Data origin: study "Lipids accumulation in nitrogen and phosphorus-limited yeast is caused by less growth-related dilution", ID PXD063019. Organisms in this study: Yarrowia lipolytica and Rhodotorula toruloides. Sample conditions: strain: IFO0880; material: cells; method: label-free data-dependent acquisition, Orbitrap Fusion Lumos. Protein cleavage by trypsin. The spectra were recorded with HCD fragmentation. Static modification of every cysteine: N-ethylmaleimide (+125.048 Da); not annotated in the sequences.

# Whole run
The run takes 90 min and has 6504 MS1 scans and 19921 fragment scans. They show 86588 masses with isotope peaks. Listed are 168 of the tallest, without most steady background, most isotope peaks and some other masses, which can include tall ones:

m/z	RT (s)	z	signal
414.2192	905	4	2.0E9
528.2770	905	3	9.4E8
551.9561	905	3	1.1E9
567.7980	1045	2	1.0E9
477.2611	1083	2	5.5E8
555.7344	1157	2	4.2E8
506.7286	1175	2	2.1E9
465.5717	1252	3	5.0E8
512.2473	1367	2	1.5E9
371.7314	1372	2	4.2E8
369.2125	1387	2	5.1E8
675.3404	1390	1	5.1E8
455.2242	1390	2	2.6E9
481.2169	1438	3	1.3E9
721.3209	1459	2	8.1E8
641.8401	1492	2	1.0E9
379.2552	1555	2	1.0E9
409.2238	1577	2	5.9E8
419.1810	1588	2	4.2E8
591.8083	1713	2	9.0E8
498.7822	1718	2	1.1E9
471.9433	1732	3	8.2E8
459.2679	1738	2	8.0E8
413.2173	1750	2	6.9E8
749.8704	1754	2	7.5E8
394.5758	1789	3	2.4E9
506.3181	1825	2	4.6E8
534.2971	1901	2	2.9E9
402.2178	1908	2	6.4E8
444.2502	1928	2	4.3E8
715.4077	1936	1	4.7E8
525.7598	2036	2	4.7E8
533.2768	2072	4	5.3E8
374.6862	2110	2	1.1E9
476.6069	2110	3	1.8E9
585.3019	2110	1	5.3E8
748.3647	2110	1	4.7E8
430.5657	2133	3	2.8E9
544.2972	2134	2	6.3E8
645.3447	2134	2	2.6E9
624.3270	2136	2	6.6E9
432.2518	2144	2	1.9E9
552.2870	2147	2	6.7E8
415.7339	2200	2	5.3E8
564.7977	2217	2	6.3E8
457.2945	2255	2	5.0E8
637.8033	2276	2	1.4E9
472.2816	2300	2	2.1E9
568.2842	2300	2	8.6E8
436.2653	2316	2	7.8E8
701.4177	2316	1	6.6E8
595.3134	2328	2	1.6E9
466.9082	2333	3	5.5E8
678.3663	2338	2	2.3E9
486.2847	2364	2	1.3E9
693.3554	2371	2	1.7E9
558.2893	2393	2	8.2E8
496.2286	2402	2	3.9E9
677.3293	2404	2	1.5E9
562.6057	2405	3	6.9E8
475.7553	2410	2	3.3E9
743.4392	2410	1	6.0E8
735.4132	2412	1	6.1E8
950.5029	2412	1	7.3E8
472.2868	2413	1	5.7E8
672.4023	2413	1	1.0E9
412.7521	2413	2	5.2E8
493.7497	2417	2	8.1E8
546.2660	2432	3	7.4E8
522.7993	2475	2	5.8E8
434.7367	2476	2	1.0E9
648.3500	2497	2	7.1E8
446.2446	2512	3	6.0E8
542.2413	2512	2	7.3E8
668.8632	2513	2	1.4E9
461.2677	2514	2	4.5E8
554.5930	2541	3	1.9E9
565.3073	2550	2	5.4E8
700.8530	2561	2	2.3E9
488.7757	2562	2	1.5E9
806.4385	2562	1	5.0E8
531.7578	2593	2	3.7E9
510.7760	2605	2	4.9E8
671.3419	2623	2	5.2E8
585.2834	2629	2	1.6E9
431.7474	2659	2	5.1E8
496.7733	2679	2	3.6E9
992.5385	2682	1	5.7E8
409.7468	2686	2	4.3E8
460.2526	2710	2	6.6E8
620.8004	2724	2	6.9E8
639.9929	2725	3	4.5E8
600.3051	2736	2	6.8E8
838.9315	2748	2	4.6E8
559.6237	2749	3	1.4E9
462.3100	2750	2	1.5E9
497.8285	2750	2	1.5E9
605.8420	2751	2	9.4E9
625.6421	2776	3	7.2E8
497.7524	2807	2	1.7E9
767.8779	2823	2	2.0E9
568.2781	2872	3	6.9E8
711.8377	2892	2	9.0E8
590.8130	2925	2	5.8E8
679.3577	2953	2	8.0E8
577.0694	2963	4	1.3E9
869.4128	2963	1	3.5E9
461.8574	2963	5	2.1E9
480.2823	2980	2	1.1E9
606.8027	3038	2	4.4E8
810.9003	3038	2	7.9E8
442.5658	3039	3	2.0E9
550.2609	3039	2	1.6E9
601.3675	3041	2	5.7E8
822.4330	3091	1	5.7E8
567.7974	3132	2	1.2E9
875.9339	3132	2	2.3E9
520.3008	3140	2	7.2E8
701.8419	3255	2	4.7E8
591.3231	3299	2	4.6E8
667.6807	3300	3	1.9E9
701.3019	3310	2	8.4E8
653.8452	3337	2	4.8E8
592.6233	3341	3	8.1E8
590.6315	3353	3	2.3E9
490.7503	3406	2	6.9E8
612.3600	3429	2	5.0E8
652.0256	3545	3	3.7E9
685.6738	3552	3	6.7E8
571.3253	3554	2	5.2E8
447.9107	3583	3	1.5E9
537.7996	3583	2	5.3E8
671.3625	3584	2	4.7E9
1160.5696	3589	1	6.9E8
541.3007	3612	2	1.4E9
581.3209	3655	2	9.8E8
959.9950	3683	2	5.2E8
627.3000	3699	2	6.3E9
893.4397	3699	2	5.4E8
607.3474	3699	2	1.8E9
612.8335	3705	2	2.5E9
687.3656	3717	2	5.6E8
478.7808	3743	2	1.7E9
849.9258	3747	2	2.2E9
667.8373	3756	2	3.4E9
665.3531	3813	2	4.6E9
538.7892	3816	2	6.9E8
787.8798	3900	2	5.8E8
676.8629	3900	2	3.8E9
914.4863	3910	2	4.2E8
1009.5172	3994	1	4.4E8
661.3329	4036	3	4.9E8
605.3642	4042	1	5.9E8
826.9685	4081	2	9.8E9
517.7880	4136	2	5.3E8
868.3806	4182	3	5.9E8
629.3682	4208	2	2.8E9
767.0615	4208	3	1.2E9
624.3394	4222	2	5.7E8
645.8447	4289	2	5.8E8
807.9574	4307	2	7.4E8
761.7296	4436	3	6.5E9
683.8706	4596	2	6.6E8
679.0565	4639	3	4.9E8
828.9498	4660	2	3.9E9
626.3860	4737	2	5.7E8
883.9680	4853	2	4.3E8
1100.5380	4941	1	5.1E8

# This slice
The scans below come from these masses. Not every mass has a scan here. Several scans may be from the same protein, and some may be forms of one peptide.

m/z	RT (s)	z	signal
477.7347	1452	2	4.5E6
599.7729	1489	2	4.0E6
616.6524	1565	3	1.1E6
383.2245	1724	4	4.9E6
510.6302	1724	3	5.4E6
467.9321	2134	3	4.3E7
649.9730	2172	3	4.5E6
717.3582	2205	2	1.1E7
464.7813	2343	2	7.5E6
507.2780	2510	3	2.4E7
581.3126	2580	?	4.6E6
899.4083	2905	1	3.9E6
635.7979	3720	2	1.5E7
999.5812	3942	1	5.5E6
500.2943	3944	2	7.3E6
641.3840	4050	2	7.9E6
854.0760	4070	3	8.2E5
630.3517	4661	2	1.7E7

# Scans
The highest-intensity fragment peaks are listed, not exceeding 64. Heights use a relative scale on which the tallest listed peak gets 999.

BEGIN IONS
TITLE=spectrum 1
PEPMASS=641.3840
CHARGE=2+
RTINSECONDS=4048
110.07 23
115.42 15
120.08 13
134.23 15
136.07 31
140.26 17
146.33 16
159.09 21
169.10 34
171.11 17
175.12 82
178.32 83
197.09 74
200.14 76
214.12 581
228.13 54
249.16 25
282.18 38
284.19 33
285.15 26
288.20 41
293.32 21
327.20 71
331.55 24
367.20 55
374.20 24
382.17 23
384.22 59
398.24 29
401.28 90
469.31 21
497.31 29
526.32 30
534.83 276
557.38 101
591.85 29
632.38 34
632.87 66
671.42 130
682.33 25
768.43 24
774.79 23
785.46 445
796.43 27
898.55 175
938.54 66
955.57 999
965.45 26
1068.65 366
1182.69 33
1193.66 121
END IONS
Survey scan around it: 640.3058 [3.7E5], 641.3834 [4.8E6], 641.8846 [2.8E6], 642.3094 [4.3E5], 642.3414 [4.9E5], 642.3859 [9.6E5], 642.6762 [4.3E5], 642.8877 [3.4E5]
Ranking:
* VNIGLNNGVLLR	confident, 99%
Source protein: Pre-mRNA-splicing factor RSE1 (FGENESH: predicted gene_7.187, A0A0K3CL64)
Ions assigned: [(955.57, "y9"), (214.12, "b2"), (785.46, "y7"), (1068.65, "y10"), (534.83, "y10++"), (898.55, "y8"), (671.42, "y6"), (557.38, "y5"), (401.28, "y3"), (175.12, "y1"), (200.14, "internal NI-CO"), (197.09, "b2-NH3"), (327.20, "b3"), (938.54, "y9-NH3"), (632.87, "parent-NH3++"), (384.22, "b4"), (367.20, "b4-NH3"), (228.13, "internal NI"), (288.20, "y2"), (632.38, "parent-H2O++"), (284.19, "internal IGL"), (1182.69, "y11"), (526.32, "y10-NH3++"), (398.24, "internal NIGL"), (591.85, "y11++"), (497.31, "b5"), (285.15, "internal NIG"), (768.43, "y7-NH3"), (469.31, "a5"), (171.11, "internal IG")]

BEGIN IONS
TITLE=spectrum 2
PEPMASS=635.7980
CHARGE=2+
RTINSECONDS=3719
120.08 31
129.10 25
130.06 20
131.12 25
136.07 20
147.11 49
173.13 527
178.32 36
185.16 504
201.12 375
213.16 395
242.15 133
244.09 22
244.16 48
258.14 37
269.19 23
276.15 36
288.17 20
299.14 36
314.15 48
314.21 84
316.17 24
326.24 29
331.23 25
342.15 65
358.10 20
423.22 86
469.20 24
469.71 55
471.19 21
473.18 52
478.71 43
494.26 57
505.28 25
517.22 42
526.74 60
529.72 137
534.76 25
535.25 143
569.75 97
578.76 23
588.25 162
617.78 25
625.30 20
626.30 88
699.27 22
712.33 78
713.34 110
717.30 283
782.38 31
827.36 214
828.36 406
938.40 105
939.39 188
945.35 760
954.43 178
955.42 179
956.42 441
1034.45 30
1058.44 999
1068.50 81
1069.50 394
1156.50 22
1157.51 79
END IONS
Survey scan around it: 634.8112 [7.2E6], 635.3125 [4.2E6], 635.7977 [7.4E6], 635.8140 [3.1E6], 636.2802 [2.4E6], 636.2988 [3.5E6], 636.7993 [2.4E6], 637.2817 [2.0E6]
Ranking:
* LVICEACNR	confident, 99%
Source protein: FGENESH: predicted gene_15.107 protein (FGENESH: predicted gene_15.107, A0A0K3CR67)
Ions assigned: [(1058.44, "y7"), (945.35, "y6"), (185.16, "a2"), (213.16, "b2"), (717.30, "y5"), (588.25, "y4"), (529.72, "y7++"), (1157.51, "y8"), (342.15, "internal IC"), (473.18, "y6++"), (314.15, "internal IC-CO"), (517.22, "y3"), (326.24, "b3"), (471.19, "internal ICE")]

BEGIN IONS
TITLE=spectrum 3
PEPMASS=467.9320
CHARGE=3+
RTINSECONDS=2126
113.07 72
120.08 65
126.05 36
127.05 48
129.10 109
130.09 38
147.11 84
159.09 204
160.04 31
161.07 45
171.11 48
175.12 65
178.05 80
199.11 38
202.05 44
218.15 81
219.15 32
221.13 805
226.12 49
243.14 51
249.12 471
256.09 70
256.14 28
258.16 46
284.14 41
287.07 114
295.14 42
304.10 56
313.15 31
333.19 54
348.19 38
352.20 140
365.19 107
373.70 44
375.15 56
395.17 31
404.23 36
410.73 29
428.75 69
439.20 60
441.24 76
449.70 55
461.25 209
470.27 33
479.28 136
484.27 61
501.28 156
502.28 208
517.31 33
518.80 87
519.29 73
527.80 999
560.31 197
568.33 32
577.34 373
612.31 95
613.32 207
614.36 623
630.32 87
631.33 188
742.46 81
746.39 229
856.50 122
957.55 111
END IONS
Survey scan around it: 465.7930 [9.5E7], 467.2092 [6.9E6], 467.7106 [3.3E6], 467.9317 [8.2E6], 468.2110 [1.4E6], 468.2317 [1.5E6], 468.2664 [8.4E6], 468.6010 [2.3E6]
Ranking:
* TFVPTNKPTIQR	confident, 99%
Source protein: FGENESH: predicted gene_15.107 protein (FGENESH: predicted gene_15.107, A0A0K3CR67)
Ions assigned: [(527.80, "y9++"), (221.13, "a2"), (614.36, "y5"), (249.12, "b2"), (577.34, "y10++"), (352.20, "y9+++"), (479.28, "y8++"), (856.50, "y7"), (957.55, "y8"), (518.80, "y9-H2O++"), (742.46, "y6"), (441.24, "internal PTNK"), (519.29, "y9-NH3++"), (428.75, "y7++"), (175.12, "y1"), (120.08, "imm(F)"), (243.14, "internal NK"), (171.11, "internal PT-CO"), (295.14, "internal PTN-H2O"), (199.11, "internal PT"), (348.19, "b3"), (470.27, "y8-H2O++"), (517.31, "y4"), (568.33, "y10-H2O++"), (313.15, "internal PTN")]

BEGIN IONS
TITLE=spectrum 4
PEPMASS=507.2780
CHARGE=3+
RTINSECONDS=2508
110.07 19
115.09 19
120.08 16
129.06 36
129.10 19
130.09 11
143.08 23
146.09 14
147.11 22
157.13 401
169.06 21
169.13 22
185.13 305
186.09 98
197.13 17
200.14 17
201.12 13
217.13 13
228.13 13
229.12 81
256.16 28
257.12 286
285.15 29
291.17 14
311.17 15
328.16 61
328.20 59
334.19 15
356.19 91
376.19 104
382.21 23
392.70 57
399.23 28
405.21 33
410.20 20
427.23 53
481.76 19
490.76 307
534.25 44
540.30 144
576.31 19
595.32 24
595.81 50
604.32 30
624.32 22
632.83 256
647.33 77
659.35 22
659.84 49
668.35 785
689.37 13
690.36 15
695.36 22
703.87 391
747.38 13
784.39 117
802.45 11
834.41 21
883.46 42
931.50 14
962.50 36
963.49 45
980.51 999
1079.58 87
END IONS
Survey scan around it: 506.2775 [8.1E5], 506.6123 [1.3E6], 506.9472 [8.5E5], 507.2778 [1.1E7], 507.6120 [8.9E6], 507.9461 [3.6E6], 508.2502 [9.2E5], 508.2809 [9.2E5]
Ranking:
* LAAGQVPVHLENGSK	confident, 99%
Source protein: Timeless protein-domain containing protein (FGENESH: predicted gene_8.120, A0A0K3CFC2)
Ions assigned: [(980.51, "y9"), (668.35, "y13++"), (157.13, "a2"), (703.87, "y14++"), (490.76, "y9++"), (185.13, "b2"), (257.12, "internal AGQ"), (632.83, "y12++"), (540.30, "y10++"), (784.39, "y7"), (186.09, "internal GQ"), (356.19, "internal AGQV"), (1079.58, "y10"), (647.33, "y6"), (328.16, "internal AAGQ"), (392.70, "y7++"), (595.81, "y11-NH3++"), (659.84, "y13-NH3++"), (963.49, "y9-NH3"), (534.25, "y5"), (883.46, "y8"), (962.50, "y9-H2O"), (129.06, "internal AG"), (405.21, "y4"), (604.32, "y11++"), (285.15, "internal GQV"), (256.16, "b3"), (595.32, "y11-H2O++"), (382.21, "internal GQVP"), (143.08, "internal AA"), (624.32, "y12-NH3++"), (695.36, "y14-NH3++"), (659.35, "y13-H2O++"), (169.13, "internal VP-CO"), (147.11, "y1"), (115.09, "internal AA-CO"), (481.76, "y9-H2O++"), (110.07, "imm(H)"), (129.10, "y1-H2O"), (576.31, "internal PVHLE"), (200.14, "internal QV-CO"), (197.13, "internal VP"), (334.19, "internal PVH"), (690.36, "internal PVHLEN"), (291.17, "y3"), (228.13, "internal QV"), (130.09, "y1-NH3")]

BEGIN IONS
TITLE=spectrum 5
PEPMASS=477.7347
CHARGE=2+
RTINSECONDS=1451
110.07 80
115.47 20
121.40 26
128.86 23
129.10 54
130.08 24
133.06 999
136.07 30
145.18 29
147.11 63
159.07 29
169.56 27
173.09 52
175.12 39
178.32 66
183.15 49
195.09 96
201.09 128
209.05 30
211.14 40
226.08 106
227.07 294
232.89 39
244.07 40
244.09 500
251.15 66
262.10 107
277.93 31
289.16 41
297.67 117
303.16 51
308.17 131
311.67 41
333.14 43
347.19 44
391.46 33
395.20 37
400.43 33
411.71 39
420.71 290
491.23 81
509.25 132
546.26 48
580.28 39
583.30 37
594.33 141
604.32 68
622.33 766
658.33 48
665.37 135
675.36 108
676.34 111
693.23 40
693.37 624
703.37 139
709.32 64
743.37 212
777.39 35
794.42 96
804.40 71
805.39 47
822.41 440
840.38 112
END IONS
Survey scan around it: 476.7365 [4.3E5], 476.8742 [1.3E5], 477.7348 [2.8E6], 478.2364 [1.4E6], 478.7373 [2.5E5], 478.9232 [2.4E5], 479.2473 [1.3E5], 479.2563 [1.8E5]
Ranking:
* GHLSNLAEN	confident, 99%
Source protein: Aconitate hydratase (Rt10032_c11g4609, A0A511KJN2)
Ions assigned: [(133.06, "y1"), (622.33, "b6"), (693.37, "b7"), (244.09, "y2-H2O"), (822.41, "b8"), (594.33, "a6"), (665.37, "a7"), (509.25, "b5"), (308.17, "b3"), (201.09, "internal AE"), (676.34, "b7-NH3"), (675.36, "b7-H2O"), (262.10, "y2"), (794.42, "a8"), (195.09, "b2"), (491.23, "b5-H2O"), (110.07, "imm(H)"), (804.40, "b8-H2O"), (604.32, "b6-H2O"), (251.15, "internal HL"), (173.09, "internal AE-CO"), (303.16, "b6-NH3++"), (805.39, "b8-NH3"), (347.19, "b7++"), (333.14, "y3"), (311.67, "b6++"), (411.71, "b8++"), (395.20, "b4")]

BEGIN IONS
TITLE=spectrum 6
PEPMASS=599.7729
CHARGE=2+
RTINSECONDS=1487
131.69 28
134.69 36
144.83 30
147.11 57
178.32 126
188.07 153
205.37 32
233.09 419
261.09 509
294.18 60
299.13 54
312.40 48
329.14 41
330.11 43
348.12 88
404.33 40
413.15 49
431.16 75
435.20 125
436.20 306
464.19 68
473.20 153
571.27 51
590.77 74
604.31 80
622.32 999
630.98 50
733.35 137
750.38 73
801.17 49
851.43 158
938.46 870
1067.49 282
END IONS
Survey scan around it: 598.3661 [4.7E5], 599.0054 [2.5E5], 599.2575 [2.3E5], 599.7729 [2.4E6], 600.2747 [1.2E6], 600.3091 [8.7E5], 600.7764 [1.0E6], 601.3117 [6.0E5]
Ranking:
* MESTQPSGSFK	confident, 99%
Source protein: L-serine ammonia-lyase (FGENESH: predicted gene_1.760, A0A0K3C5F7)
Ions assigned: [(622.32, "y6"), (938.46, "y9"), (261.09, "b2"), (233.09, "a2"), (1067.49, "y10"), (851.43, "y8"), (733.35, "y7-NH3"), (348.12, "b3"), (604.31, "y6-H2O"), (431.16, "b4-H2O"), (590.77, "parent-H2O++"), (750.38, "y7"), (294.18, "y2"), (147.11, "y1"), (330.11, "b3-H2O")]

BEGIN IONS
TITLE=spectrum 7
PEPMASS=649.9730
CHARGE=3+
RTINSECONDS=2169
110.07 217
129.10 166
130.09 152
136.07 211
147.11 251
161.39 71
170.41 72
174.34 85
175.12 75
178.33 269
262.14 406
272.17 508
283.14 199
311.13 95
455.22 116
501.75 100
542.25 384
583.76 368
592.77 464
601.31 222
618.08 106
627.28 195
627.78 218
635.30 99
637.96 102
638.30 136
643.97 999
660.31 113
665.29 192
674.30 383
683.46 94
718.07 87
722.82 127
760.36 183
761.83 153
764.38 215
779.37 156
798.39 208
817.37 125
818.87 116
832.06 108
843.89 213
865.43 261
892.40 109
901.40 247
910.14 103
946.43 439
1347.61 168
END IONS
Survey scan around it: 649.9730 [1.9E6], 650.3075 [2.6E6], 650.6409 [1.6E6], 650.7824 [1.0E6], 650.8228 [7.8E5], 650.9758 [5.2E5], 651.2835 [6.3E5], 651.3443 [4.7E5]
Ranking:
* REFPTEGEHTYPIEDK	confident, 99%
Source protein: 3-methyl-2-oxobutanoate hydroxymethyltransferase (FGENESH: predicted gene_1.69, A0A0K3C5U5)
Ions assigned: [(643.97, "parent-H2O+++"), (592.77, "b10++"), (946.43, "b8"), (262.14, "y2"), (542.25, "b9++"), (674.30, "b11++"), (583.76, "b10-H2O++"), (865.43, "y7"), (147.11, "y1"), (901.40, "b15++"), (601.31, "y5"), (110.07, "imm(H)"), (764.38, "y6"), (843.89, "b14++"), (136.07, "imm(Y)"), (665.29, "b11-H2O++"), (760.36, "b6"), (1347.61, "b11"), (129.10, "y1-H2O"), (779.37, "b13++"), (130.09, "y1-NH3"), (722.82, "b12++"), (455.22, "internal PIED"), (892.40, "b15-H2O++"), (501.75, "y8++")]

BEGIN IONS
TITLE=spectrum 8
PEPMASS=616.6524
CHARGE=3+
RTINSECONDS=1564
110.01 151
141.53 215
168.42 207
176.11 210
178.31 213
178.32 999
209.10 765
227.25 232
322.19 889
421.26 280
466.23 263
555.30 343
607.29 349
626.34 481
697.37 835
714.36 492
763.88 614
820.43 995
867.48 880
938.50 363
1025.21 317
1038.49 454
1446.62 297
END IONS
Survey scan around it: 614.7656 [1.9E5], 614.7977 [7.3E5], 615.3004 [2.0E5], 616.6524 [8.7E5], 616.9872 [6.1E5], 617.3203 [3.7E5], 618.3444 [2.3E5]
Ranking:
* AHLVSSSGGNAGLAATHAAR	fairly confident, 90%
Source protein: L-serine ammonia-lyase (FGENESH: predicted gene_1.760, A0A0K3C5F7)
Ions assigned: [(820.43, "y18++"), (322.19, "b3"), (867.48, "y9"), (697.37, "y7"), (209.10, "b2"), (763.88, "y17++"), (714.36, "y16++"), (626.34, "y6"), (1038.49, "b12"), (938.50, "y10"), (555.30, "y5"), (421.26, "b4")]

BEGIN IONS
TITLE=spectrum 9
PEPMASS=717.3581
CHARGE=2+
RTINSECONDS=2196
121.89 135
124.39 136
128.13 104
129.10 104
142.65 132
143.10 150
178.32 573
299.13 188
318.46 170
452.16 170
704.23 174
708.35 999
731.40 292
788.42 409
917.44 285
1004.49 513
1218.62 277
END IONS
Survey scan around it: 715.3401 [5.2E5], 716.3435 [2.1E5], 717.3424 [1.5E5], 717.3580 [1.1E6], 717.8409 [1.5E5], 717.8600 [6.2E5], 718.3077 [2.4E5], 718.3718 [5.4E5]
Ranking:
* QSTLSEGPSATLDK	fairly confident, 90%
Source protein: Timeless protein-domain containing protein (FGENESH: predicted gene_8.120, A0A0K3CFC2)
Ions assigned: [(708.35, "parent-H2O++"), (1004.49, "y10"), (788.42, "y8"), (731.40, "y7"), (917.44, "y9"), (1218.62, "y12"), (299.13, "b3-H2O")]

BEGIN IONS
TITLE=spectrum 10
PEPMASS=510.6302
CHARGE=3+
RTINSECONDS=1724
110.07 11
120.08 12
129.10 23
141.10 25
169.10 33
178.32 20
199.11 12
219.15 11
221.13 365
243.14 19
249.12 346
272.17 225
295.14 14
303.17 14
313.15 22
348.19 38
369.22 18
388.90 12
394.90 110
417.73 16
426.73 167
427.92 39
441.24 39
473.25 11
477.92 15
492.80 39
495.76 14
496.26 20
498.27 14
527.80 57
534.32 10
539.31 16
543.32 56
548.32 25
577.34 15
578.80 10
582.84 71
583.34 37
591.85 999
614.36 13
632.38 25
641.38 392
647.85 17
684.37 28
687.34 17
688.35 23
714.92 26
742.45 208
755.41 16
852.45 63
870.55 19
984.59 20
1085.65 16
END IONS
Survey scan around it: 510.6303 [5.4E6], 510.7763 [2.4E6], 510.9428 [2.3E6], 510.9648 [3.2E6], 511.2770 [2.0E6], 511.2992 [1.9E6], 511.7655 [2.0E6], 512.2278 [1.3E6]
Relative to scan 3, this peptide measures about 128.09 Da heavier. The peaks in common include that scan's b2 and b3. Shifted by that mass, divided by the ion's charge: that scan's y5 to 742.45 (y6 here), y6 to 870.55 (y7 here), y7 to 984.59 (y8 here), y7++ to 492.80 (y8++ here), y8 to 1085.65 (y9 here).
Ranking:
* TFVPTNKPTIQRK	confident, 99%
Source protein: FGENESH: predicted gene_15.107 protein (FGENESH: predicted gene_15.107, A0A0K3CR67)
Ions assigned: [(591.85, "y10++"), (641.38, "y11++"), (221.13, "a2"), (249.12, "b2"), (742.45, "y6"), (394.90, "y10+++"), (582.84, "y10-H2O++"), (543.32, "y9++"), (441.24, "internal PTNK"), (492.80, "y8++"), (427.92, "y11+++"), (348.19, "b3"), (583.34, "y10-NH3++"), (714.92, "y12++"), (632.38, "y11-H2O++"), (129.10, "y1-H2O"), (313.15, "internal PTN"), (984.59, "y8"), (243.14, "internal NK"), (870.55, "y7"), (1085.65, "y9"), (295.14, "internal PTN-H2O"), (120.08, "imm(F)"), (199.11, "internal PT"), (534.32, "y9-H2O++")]

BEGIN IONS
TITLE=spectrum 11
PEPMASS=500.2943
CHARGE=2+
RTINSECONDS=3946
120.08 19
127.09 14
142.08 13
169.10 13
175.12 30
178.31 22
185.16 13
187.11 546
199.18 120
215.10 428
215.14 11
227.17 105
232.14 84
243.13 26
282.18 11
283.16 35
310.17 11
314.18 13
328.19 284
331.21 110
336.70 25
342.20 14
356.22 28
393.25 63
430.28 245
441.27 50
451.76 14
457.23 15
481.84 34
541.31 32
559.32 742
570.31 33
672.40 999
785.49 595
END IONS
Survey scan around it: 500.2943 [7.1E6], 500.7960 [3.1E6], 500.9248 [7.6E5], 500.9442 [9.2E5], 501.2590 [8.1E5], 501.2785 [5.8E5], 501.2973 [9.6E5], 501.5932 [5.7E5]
Ranking:
* DVILEVVGR	confident, 99%
Source protein: Aconitate hydratase (Rt10032_c11g4609, A0A511KJN2)
Ions assigned: [(672.40, "y6"), (559.32, "y5"), (785.49, "y7"), (187.11, "a2"), (215.10, "b2"), (328.19, "b3"), (430.28, "y4"), (199.18, "internal IL-CO"), (331.21, "y3"), (227.17, "internal IL"), (232.14, "y2"), (393.25, "y7++"), (441.27, "b4"), (570.31, "b5"), (541.31, "y5-H2O"), (175.12, "y1"), (356.22, "internal ILE"), (243.13, "internal LE"), (336.70, "y6++"), (342.20, "internal LEV"), (314.18, "y3-NH3"), (215.14, "internal LE-CO"), (310.17, "b3-H2O")]

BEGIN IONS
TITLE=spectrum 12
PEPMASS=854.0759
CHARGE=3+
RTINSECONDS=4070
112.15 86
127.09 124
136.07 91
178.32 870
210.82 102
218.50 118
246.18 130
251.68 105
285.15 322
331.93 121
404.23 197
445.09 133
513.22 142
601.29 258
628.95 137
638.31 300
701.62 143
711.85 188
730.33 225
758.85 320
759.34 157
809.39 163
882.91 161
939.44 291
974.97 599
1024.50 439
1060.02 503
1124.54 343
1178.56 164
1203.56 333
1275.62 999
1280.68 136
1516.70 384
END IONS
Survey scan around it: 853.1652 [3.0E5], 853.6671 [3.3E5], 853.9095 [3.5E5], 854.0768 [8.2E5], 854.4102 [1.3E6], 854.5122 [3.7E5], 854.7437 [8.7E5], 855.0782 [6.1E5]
Ranking:
* GPSAEAVALFTPHNVEYGEDTEVK	fairly confident, 90%
Source protein: Timeless protein-domain containing protein (FGENESH: predicted gene_8.120, A0A0K3CFC2)
Ions assigned: [(974.97, "y17++"), (1060.02, "y19++"), (1024.50, "y18++"), (1516.70, "y13"), (1124.54, "y20++"), (1203.56, "y22++"), (758.85, "y13++"), (939.44, "y16++"), (882.91, "y15++"), (759.34, "y7-H2O"), (513.22, "b6"), (246.18, "y2"), (127.09, "a2"), (136.07, "imm(Y)")]

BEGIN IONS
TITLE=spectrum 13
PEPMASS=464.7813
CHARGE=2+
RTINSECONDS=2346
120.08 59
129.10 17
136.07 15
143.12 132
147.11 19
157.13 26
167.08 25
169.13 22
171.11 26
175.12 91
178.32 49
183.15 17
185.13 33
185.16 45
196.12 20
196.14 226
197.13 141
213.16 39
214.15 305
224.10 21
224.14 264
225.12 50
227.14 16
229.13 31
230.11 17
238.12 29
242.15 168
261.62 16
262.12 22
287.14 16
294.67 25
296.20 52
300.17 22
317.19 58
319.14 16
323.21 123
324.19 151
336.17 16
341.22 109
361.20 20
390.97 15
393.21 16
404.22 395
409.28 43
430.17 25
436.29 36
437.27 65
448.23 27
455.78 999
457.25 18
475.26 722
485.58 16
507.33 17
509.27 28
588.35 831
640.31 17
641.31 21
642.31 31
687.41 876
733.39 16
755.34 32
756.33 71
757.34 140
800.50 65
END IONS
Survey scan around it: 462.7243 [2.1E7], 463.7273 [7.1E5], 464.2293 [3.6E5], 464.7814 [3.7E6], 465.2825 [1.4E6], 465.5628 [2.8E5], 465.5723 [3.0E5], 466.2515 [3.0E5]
Ranking:
* QLVLASAAR	confident, 99%
Source protein: Timeless protein-domain containing protein (FGENESH: predicted gene_8.120, A0A0K3CFC2)
Ions assigned: [(455.78, "parent-H2O++"), (687.41, "y7"), (588.35, "y6"), (475.26, "y5"), (404.22, "y4"), (214.15, "a2"), (224.14, "b2-H2O"), (242.15, "b2"), (324.19, "b3-NH3"), (323.21, "b3-H2O"), (341.22, "b3"), (175.12, "y1"), (800.50, "y8"), (437.27, "b4-NH3"), (317.19, "y3"), (225.12, "b2-NH3"), (185.16, "internal LV-CO"), (213.16, "internal LV"), (436.29, "b4-H2O"), (185.13, "internal LA"), (229.13, "y2-NH3"), (157.13, "internal LA-CO"), (294.67, "y6++"), (300.17, "y3-NH3"), (457.25, "y5-H2O"), (230.11, "internal ASA"), (507.33, "b5-H2O")]

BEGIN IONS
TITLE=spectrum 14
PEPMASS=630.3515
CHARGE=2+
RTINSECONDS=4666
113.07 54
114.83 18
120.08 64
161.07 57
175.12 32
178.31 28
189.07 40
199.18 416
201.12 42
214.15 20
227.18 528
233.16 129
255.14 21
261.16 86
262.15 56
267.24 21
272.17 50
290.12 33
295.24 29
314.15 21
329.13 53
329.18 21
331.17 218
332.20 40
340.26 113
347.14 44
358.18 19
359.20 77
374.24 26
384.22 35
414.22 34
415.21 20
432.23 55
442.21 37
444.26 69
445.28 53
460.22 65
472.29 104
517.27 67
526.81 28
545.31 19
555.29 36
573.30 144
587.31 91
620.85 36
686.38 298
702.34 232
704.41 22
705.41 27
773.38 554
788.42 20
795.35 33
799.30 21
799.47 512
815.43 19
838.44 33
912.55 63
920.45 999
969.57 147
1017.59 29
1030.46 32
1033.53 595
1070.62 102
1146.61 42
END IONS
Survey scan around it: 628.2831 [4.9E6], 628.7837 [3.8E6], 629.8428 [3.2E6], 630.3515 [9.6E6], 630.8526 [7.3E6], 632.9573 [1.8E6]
Ranking:
* LLIFADDISPR	confident, 99%
Source protein: Pre-mRNA-splicing factor RSE1 (FGENESH: predicted gene_7.187, A0A0K3CL64)
Ions assigned: [(920.45, "y8"), (1033.53, "y9"), (773.38, "y7"), (227.18, "b2"), (199.18, "a2"), (702.34, "y6"), (233.16, "internal IF-CO"), (340.26, "b3"), (472.29, "y4"), (587.31, "y5"), (261.16, "internal IF"), (359.20, "y3"), (517.27, "y9++"), (120.08, "imm(F)"), (445.28, "internal LIFA"), (201.12, "internal IS"), (1146.61, "y10"), (332.20, "internal IFA"), (175.12, "y1"), (374.24, "internal LIF"), (255.14, "y2-NH3"), (788.42, "b7")]

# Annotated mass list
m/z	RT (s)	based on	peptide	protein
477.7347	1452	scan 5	GHLSNLAEN	Aconitate hydratase (A0A511KJN2)
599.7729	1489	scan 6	MESTQPSGSFK	L-serine ammonia-lyase (A0A0K3C5F7)
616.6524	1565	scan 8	AHLVSSSGGNAGLAATHAAR	L-serine ammonia-lyase (A0A0K3C5F7)
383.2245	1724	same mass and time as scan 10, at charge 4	TFVPTNKPTIQRK	FGENESH: predicted gene_15.107 protein (A0A0K3CR67)
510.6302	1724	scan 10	TFVPTNKPTIQRK	FGENESH: predicted gene_15.107 protein (A0A0K3CR67)
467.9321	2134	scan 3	TFVPTNKPTIQR	FGENESH: predicted gene_15.107 protein (A0A0K3CR67)
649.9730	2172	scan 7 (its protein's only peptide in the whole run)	REFPTEGEHTYPIEDK	3-methyl-2-oxobutanoate hydroxymethyltransferase (A0A0K3C5U5) (rests on one peptide)
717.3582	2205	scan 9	QSTLSEGPSATLDK	Timeless protein-domain containing protein (A0A0K3CFC2)
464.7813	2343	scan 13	QLVLASAAR	Timeless protein-domain containing protein (A0A0K3CFC2)
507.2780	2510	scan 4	LAAGQVPVHLENGSK	Timeless protein-domain containing protein (A0A0K3CFC2)
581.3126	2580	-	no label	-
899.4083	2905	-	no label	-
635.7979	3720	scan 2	LVICEACNR	FGENESH: predicted gene_15.107 protein (A0A0K3CR67)
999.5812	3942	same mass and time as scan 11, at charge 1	DVILEVVGR	Aconitate hydratase (A0A511KJN2)
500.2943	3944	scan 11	DVILEVVGR	Aconitate hydratase (A0A511KJN2)
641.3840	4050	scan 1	VNIGLNNGVLLR	Pre-mRNA-splicing factor RSE1 (A0A0K3CL64)
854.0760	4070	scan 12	GPSAEAVALFTPHNVEYGEDTEVK	Timeless protein-domain containing protein (A0A0K3CFC2)
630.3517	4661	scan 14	LLIFADDISPR	Pre-mRNA-splicing factor RSE1 (A0A0K3CL64)

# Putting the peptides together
- Scans 1 and 14: 2 peptides of Pre-mRNA-splicing factor RSE1 (FGENESH: predicted gene_7.187, A0A0K3CL64). These scans cover residues 675-686 and 1017-1027 of its 1212 residues.
- Scans 2, 3 and 10: 3 peptides of FGENESH: predicted gene_15.107 protein (FGENESH: predicted gene_15.107, A0A0K3CR67). These scans cover residues 239-251 and 279-287 of its 1346 residues.
- Scans 4, 9, 12 and 13: 4 peptides of Timeless protein-domain containing protein (FGENESH: predicted gene_8.120, A0A0K3CFC2). These scans cover residues 368-381, 836-844, 881-904 and 1052-1066 of its 1214 residues.
- Scans 5 and 11: 2 peptides of Aconitate hydratase (Rt10032_c11g4609, A0A511KJN2). These scans cover residues 526-534 and 901-909 of its 1083 residues.
- Scans 6 and 8: 2 peptides of L-serine ammonia-lyase (FGENESH: predicted gene_1.760, A0A0K3C5F7). These scans cover residues 41-51 and 73-92 of its 380 residues.